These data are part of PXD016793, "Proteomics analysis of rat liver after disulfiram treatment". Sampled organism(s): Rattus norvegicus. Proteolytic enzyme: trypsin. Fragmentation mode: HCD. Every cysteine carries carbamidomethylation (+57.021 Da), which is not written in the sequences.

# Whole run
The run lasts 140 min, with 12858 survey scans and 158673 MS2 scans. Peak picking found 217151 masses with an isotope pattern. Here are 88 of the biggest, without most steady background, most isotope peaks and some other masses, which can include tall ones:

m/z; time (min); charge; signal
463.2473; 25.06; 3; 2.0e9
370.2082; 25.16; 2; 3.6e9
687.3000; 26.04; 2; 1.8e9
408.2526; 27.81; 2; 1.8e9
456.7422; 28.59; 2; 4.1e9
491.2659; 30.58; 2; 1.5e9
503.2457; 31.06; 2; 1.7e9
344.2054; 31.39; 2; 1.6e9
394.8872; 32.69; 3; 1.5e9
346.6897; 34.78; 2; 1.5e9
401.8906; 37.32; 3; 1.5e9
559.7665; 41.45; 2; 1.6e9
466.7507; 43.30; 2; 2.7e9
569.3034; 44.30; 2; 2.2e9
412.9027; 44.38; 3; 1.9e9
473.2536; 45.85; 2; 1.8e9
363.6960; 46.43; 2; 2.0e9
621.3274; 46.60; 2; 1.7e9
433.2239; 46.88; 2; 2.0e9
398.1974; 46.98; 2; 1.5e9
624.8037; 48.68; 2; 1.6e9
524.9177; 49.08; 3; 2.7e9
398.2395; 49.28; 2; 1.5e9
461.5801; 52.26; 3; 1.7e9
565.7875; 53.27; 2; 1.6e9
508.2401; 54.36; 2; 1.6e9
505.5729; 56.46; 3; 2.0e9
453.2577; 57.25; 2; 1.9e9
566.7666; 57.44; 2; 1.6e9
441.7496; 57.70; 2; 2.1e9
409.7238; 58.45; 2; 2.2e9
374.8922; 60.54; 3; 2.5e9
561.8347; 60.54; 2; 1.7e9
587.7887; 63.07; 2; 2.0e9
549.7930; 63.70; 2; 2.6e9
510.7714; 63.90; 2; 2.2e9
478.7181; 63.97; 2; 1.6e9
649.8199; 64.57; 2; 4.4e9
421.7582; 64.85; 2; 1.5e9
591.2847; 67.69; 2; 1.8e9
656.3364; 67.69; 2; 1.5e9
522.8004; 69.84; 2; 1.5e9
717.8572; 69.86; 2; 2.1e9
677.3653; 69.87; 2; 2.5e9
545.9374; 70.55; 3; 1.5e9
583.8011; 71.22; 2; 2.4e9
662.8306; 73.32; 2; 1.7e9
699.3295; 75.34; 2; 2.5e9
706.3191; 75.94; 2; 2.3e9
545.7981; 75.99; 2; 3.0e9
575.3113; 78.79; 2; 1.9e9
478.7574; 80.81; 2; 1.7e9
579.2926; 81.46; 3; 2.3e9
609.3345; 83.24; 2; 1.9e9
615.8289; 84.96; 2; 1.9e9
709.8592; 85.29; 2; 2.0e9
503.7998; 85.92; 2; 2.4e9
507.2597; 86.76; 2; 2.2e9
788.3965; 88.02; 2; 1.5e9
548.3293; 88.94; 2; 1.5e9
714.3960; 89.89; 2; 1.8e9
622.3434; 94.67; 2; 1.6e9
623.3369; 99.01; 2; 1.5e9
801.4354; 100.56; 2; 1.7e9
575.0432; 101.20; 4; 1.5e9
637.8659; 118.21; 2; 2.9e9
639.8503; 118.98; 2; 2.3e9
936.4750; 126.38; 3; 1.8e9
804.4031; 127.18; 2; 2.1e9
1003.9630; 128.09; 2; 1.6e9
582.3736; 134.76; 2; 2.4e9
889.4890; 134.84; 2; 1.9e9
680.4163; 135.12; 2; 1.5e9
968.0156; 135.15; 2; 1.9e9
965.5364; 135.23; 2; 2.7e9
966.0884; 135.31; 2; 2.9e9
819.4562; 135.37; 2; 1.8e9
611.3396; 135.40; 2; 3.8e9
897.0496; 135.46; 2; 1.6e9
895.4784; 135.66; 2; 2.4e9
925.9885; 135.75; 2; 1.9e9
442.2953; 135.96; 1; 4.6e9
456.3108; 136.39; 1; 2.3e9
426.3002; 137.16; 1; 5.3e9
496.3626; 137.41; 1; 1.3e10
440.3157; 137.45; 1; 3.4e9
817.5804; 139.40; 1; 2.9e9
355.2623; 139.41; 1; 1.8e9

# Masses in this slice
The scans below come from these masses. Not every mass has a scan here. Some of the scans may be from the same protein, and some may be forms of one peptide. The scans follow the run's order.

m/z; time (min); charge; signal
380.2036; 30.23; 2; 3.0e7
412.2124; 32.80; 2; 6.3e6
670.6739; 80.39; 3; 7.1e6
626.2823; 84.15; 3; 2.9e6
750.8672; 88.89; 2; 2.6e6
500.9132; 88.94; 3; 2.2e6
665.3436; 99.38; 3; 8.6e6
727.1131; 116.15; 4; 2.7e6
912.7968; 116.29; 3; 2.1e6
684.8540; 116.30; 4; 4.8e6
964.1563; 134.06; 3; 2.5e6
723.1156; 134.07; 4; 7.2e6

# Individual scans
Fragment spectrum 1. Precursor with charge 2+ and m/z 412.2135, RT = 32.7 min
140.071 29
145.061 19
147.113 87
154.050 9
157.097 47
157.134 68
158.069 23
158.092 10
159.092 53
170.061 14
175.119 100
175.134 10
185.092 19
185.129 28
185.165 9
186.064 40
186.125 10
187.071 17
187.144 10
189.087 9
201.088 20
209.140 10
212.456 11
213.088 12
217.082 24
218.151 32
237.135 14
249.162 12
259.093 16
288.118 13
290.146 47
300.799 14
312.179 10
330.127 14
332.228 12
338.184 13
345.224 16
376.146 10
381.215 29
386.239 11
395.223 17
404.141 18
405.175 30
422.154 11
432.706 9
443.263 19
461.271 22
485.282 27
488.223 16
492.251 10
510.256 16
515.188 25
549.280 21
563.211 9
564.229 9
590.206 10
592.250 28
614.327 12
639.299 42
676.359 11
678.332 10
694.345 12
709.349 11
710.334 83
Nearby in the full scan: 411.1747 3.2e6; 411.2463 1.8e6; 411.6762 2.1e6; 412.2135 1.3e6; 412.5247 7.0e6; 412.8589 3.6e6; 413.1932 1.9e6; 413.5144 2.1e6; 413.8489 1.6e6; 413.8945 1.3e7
Ions assigned:
y1 147.11
y2 218.15
y3 381.22
y4 510.26
y5 639.30
b2 185.13
y4-H2O 492.25
a2 157.13
int(EEY) 422.15
Interpretation: AIEEYAK
Confidence: 95%
Source protein: FYVE, RhoGEF and PH domain containing 6 (Fgd6, A0A0G2K7L6)

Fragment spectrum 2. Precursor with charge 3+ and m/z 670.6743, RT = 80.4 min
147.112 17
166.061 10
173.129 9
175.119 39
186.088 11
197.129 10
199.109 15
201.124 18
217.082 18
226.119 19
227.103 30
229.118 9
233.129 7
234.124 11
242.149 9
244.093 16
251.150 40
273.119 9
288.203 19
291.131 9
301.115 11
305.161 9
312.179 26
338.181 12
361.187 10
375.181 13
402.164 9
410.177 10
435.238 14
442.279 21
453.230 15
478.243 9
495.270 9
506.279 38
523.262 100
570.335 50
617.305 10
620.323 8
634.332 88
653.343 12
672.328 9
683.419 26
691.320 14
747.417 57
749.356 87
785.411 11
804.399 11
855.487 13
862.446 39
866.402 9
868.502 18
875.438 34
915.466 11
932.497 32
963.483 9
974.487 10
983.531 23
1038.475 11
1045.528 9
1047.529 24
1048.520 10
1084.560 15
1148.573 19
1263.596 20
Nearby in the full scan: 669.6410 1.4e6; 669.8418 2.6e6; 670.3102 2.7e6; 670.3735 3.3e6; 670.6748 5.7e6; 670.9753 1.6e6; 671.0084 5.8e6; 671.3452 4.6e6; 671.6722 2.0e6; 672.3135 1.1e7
Ions assigned:
y1 175.12
y2 288.20
y3 435.24
y4 506.28
y5 634.33
y6 747.42
y8 932.50
y9 1047.53
y10 1148.57
b2 251.15
b3 338.18
b5 523.26
b6 620.32
b7 749.36
b7 2+ 375.18
b8 862.45
b9 963.48
b12 1263.60
y4-CH4SO 442.28
y5-CH4SO 570.34
y5-NH3 617.31
y6-CH4SO 683.42
y8-CH4SO 868.50
y8-NH3 915.47
y9-CH4SO 983.53
a5 495.27
int(AN) 186.09
int(PE-CO) 199.11
int(TD) 217.08
int(PE) 227.10
int(QI) 242.15
int(SAN) 273.12
int(DGQ) 301.12
int(TDGQ) 402.16
int(HSAN) 410.18
Interpretation: IHSANPELTDGQIQAM(ox)LR
Confidence: 99%
Source protein: Acetyl-CoA carboxylase 1 (Acaca, P11497)

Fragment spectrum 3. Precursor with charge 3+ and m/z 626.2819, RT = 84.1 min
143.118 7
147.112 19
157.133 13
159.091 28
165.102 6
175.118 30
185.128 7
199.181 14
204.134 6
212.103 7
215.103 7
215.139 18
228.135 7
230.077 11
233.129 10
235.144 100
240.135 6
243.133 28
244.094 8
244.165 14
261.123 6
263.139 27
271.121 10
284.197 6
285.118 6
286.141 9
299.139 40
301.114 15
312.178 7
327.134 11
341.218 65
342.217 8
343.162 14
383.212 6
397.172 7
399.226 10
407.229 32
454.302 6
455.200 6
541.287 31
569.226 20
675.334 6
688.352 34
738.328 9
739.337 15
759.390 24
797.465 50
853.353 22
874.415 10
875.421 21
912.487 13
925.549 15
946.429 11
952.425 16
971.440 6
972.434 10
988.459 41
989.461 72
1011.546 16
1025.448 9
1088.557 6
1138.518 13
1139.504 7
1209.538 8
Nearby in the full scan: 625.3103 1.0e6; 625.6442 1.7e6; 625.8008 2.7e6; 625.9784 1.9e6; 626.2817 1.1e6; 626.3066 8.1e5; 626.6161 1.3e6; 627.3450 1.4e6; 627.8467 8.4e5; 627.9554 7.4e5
Ions assigned:
y1 147.11
y3 407.23
y6 738.33
y7 853.35
y8 952.43
y10 1209.54
b4 569.23
b4 2+ 285.12
b6 739.34
b9 1139.50
b6-CH4SO 675.33
imm W 159.09
Interpretation: HM(ox)FHVAWVDSEDPYK
Confidence: 98%
Source protein: Acetyl-CoA carboxylase 1 (Acaca, P11497)

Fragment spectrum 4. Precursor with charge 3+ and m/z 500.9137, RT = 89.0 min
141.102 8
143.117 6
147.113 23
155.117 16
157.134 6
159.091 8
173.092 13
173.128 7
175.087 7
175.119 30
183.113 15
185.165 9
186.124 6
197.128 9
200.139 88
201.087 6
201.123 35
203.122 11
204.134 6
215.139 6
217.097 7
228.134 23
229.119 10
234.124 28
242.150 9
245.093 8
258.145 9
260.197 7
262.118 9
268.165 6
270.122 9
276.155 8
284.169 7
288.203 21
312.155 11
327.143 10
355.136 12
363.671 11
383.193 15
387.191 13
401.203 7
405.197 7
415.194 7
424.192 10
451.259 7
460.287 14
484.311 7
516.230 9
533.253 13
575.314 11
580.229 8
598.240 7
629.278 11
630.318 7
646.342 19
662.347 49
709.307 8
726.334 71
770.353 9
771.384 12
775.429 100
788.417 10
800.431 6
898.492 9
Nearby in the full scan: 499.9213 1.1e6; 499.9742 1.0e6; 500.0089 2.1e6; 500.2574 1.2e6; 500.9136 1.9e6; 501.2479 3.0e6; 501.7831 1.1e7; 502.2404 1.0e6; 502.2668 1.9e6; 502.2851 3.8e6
Ions assigned:
y1 147.11
y2 284.17
y5 629.28
y6 726.33
y6 2+ 363.67
b2 262.12
y6-NH3 709.31
b2-NH3 245.09
a2 234.12
Interpretation: NFDLTAIPCANHK
Confidence: 90%
Source protein: Acetyl-CoA carboxylase 1 (Acaca, P11497)
Probable second peptide in the scan: NILSDVVSR, 2+, precursor 501.78. Ions: y1 175.12, b2 228.13, y4 460.29, y5 575.31, y6 662.35, y7 775.43

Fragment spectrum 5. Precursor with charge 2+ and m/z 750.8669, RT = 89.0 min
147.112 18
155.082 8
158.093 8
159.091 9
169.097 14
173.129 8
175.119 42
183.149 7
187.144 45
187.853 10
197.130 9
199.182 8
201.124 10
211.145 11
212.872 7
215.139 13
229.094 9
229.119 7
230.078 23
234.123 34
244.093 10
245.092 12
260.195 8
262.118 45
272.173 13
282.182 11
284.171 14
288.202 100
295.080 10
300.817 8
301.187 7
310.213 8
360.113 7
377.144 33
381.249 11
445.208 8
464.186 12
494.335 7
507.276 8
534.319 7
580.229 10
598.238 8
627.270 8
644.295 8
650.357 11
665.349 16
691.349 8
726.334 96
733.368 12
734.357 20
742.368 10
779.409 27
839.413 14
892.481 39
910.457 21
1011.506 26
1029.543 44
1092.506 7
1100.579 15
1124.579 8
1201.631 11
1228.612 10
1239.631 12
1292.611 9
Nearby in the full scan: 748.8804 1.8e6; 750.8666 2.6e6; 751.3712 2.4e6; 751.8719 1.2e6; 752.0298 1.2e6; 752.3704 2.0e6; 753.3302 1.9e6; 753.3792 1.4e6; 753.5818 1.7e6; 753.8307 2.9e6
The same neutral mass as scan 4, in a different charge state and at about the same time. The peaks in common include scan 4's b2, y1, y2 and y6.
Ions assigned:
y1 147.11
y2 284.17
y6 726.33
y7 839.41
y8 910.46
y9 1011.51
y10 1124.58
b2 262.12
b3 377.14
b2-NH3 245.09
b3-NH3 360.11
b6-H2O 644.30
a2 234.12
int(AIP) 282.18
int(PCANH) 580.23
Interpretation: NFDLTAIPCANHK
Confidence: 99%
Source protein: Acetyl-CoA carboxylase 1 (Acaca, P11497)

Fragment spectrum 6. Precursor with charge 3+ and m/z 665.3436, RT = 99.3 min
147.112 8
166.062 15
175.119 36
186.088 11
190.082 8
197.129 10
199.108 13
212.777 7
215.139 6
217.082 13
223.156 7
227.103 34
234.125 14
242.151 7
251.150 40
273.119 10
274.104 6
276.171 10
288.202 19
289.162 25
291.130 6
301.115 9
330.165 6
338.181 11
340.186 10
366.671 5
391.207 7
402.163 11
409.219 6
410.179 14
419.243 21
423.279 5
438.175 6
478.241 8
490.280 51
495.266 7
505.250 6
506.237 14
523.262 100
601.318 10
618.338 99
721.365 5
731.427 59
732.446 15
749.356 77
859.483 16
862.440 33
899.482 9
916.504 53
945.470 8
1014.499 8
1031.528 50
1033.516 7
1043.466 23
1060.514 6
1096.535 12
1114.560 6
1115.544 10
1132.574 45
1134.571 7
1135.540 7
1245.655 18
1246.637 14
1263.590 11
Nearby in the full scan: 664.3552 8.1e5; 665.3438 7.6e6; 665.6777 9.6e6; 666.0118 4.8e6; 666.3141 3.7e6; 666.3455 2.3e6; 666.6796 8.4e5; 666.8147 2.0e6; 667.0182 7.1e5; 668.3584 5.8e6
Relative to scan 2, this peptide measures about 15.99 Da lighter. Shared peaks include that scan's b2, b3, b5, b7, b8, b12, y1 and y2. Shifted by that mass: scan 2's y3 to 419.24, y4 to 490.28, y5 to 618.34, y6 to 731.43, y8 to 916.50.
Ions assigned:
y1 175.12
y2 288.20
y3 419.24
y4 490.28
y5 618.34
y6 731.43
y7 859.48
y8 916.50
y9 1031.53
y10 1132.57
y11 1245.66
b2 251.15
b3 338.18
b4 409.22
b5 523.26
b7 749.36
b8 862.44
b11 1135.54
b12 1263.59
y8-NH3 899.48
y9-NH3 1014.50
y10-H2O 1114.56
y10-NH3 1115.54
b4-H2O 391.21
b5-H2O 505.25
b5-NH3 506.24
b7-NH3 2+ 366.67
b9-H2O 945.47
b10-H2O 1060.51
a2 223.16
a5 495.27
a7 721.37
int(AN) 186.09
int(LT-H2O) 197.13
int(PE-CO) 199.11
int(LT) 215.14
int(TD) 217.08
int(PE) 227.10
int(QI) 242.15
int(SAN) 273.12
int(TDG) 274.10
int(DGQ) 301.12
int(LTD) 330.17
int(PEL) 340.19
int(TDGQ) 402.16
int(HSAN) 410.18
Interpretation: IHSANPELTDGQIQAMLR
Confidence: 99%
Source protein: Acetyl-CoA carboxylase 1 (Acaca, P11497)

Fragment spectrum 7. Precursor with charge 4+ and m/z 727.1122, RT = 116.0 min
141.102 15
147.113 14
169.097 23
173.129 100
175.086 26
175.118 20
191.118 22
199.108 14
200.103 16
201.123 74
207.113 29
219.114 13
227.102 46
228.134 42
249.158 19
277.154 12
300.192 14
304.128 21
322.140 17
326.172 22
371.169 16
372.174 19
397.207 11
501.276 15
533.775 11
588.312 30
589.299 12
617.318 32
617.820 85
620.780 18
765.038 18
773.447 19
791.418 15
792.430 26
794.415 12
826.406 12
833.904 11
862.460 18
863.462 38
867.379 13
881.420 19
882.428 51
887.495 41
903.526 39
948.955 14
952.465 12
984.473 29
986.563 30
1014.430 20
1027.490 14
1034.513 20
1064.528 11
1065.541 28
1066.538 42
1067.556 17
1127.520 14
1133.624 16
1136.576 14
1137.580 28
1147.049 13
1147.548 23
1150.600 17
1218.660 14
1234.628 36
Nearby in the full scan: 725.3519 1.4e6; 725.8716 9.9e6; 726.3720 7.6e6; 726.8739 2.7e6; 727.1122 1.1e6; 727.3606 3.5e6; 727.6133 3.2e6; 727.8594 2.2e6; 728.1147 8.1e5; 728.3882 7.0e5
Ions assigned:
y1 175.12
y4 501.28
y5 588.31
y9 1067.56
y15 3+ 589.30
y16 2+ 948.96
y17 2+ 984.47
y20 2+ 1147.05
y20 3+ 765.04
b2 201.12
b3 300.19
y10-CH4SO 1150.60
a2 173.13
int(PEV) 326.17
int(PEVA) 397.21
y20 2+ M+1 1147.55
Interpretation: SLVQANPEVAMDSIVHM(ox)TQHISPTQR
Confidence: 65%
Next best: SLVQANPEVAM(ox)DSIVHMTQHISPTQR 25%
Source protein: Acetyl-CoA carboxylase 1 (Acaca, P11497)
Probable second peptide in the scan: SSFFVNGLTLGGQK, 2+, precursor 727.89. Ions: y1 147.11, b3 322.14, y8 773.45, y9 887.50, y10 986.56, y11 1133.62

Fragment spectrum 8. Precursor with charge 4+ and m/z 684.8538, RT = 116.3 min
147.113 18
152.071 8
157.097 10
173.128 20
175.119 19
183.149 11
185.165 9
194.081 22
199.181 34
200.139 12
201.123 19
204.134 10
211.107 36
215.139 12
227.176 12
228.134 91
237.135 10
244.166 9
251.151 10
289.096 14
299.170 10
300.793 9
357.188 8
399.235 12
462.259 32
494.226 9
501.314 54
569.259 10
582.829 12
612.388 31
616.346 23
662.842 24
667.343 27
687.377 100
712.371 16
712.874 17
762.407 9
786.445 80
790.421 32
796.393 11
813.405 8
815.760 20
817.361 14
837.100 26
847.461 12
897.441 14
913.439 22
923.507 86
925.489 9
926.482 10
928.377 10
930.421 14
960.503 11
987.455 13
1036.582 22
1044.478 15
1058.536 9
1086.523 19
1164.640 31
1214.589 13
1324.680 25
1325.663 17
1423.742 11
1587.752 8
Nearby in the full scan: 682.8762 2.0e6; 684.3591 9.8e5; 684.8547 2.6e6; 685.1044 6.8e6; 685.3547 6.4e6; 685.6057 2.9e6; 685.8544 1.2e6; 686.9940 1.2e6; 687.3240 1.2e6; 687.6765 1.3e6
Ions assigned:
y1 175.12
y4 501.31
y5 616.35
y6 687.38
y7 786.45
y8 923.51
y8 2+ 462.26
y9 1036.58
y11 1164.64
y11 2+ 582.83
y12 1324.68
y12 2+ 662.84
y13 1423.74
y13 2+ 712.37
y15 2+ 790.42
y22 3+ 813.41
y23 3+ 837.10
b2 228.13
b3 299.17
b7 796.39
b8 897.44
b9 1044.48
b11 1214.59
b2-NH3 211.11
a2 200.14
int(GV) 157.10
int(HV) 237.14
int(LH) 251.15
int(CGA) 289.10
int(AER) 357.19
y13 2+ M+1 712.87
Interpretation: VQAERPDTM(ox)LGVVCGALHVADVNLR
Confidence: 99%
Source protein: Acetyl-CoA carboxylase 1 (Acaca, P11497)

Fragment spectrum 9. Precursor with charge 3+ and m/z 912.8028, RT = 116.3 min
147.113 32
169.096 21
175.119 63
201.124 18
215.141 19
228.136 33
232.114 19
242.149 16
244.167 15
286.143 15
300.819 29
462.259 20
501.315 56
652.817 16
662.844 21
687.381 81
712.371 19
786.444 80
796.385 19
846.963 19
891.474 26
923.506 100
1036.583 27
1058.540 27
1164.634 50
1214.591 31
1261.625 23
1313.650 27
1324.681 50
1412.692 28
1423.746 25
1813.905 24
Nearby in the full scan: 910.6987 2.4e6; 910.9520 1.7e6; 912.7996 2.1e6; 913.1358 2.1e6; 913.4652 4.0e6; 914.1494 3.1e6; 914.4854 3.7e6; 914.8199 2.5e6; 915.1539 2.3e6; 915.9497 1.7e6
Same neutral mass as scan 8, at another charge and at about the same time. Shared peaks include that scan's y8, y8 2+, y9, y11, y12, y12 2+, y13 and y13 2+.
Ions assigned:
y1 175.12
y4 501.32
y6 687.38
y7 786.44
y8 923.51
y8 2+ 462.26
y9 1036.58
y11 1164.63
y12 1324.68
y12 2+ 662.84
y13 1423.75
y13 2+ 712.37
y16 2+ 846.96
b2 228.14
b7 796.39
b11 1214.59
b12 1313.65
b17 1813.91
precursor-CH4SO 3+ 891.47
int(GAL) 242.15
Interpretation: VQAERPDTM(ox)LGVVCGALHVADVNLR
Confidence: 99%
Source protein: Acetyl-CoA carboxylase 1 (Acaca, P11497)

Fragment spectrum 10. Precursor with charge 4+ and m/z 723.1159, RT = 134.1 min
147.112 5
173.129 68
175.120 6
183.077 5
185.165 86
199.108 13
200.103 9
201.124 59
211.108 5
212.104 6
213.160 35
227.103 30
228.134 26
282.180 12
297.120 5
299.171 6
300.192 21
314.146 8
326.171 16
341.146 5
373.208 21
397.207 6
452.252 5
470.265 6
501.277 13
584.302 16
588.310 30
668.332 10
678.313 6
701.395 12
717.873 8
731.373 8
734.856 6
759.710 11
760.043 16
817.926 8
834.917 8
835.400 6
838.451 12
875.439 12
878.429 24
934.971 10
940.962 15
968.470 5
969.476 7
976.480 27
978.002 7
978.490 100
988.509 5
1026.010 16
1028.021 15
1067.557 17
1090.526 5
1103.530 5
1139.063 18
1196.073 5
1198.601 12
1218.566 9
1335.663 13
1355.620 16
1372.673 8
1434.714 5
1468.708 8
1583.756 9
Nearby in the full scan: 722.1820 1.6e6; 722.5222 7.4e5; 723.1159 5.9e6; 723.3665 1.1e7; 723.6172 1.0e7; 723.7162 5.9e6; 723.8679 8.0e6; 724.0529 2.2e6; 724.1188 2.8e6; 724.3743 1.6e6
Ions assigned:
y1 175.12
y4 501.28
y5 588.31
y6 701.40
y7 838.45
y9 1067.56
y10 1198.60
y11 1335.66
y11 2+ 668.33
y12 1434.71
y12 2+ 717.87
y14 2+ 817.93
y15 2+ 875.44
y16 2+ 940.96
y17 2+ 976.48
y18 2+ 1026.01
y19 2+ 1090.53
y20 2+ 1139.06
y20 3+ 759.71
y21 2+ 1196.07
b2 201.12
b3 300.19
b3-H2O 282.18
a2 173.13
int(LV-CO) 185.17
int(PT) 199.11
int(QA) 200.10
int(NP) 212.10
int(LV) 213.16
int(PE) 227.10
int(VQ) 228.13
int(VQA) 299.17
int(QAN) 314.15
int(PEV) 326.17
int(NPE) 341.15
int(PEVA) 397.21
y20 3+ M+1 760.04
Interpretation: SLVQANPEVAMDSIVHMTQHISPTQR
Confidence: 99%
Source protein: Acetyl-CoA carboxylase 1 (Acaca, P11497)

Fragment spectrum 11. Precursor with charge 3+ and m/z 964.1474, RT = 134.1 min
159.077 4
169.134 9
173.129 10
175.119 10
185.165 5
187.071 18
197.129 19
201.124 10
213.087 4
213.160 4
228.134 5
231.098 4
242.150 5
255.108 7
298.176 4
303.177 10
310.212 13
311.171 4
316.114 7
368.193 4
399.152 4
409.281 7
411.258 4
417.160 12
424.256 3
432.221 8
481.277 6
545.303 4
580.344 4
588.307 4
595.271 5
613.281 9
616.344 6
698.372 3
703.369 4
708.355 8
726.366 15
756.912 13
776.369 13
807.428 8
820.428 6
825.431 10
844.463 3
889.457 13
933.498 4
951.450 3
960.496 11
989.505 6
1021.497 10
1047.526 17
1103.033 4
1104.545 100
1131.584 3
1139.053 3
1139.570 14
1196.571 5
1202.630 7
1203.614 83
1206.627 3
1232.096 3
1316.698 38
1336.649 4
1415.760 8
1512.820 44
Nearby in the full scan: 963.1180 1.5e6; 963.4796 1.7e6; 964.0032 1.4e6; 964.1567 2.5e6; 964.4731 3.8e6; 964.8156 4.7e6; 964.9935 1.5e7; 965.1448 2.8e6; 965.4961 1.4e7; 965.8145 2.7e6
Ions assigned:
y1 175.12
y2 303.18
y5 588.31
y11 1336.65
y20 2+ 1139.57
y21 2+ 1196.57
y22 2+ 1232.10
b2 201.12
b5-H2O 481.28
a2 173.13
Interpretation: SLVQANPEVAMDSIVHMTQ(deam)HISPTQR
Confidence: 50%
Next best: SLVQAN(deam)PEVAMDSIVHMTQHISPTQR 5%
Source protein: Acetyl-CoA carboxylase 1 (Acaca, P11497), if the peptide is right

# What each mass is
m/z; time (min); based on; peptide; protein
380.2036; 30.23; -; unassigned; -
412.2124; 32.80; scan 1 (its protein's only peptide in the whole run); AIEEYAK; Fgd6 (rests on one peptide)
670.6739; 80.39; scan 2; IHSANPELTDGQIQAM(ox)LR; Acaca
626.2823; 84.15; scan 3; HM(ox)FHVAWVDSEDPYK; Acaca
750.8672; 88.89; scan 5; NFDLTAIPCANHK; Acaca
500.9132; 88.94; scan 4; NFDLTAIPCANHK; Acaca
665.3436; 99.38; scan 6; IHSANPELTDGQIQAMLR; Acaca
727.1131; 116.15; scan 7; SLVQANPEVAMDSIVHM(ox)TQHISPTQR (site uncertain); Acaca
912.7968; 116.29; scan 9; VQAERPDTM(ox)LGVVCGALHVADVNLR; Acaca
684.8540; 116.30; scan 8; VQAERPDTM(ox)LGVVCGALHVADVNLR; Acaca
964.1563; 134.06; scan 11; SLVQANPEVAMDSIVHMTQ(deam)HISPTQR (only a guess); Acaca, if the peptide is right
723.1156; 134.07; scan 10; SLVQANPEVAMDSIVHMTQHISPTQR; Acaca

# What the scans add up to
- Scans 2, 3, 4, 5, 6, 7, 8, 9 and 10: 5 peptides of Acetyl-CoA carboxylase 1 (Acaca, P11497). These scans cover residues 620-644, 1387-1399, 1731-1745, 2231-2248 and 2305-2330 of its 2345 residues. Scan 11 may belong here too.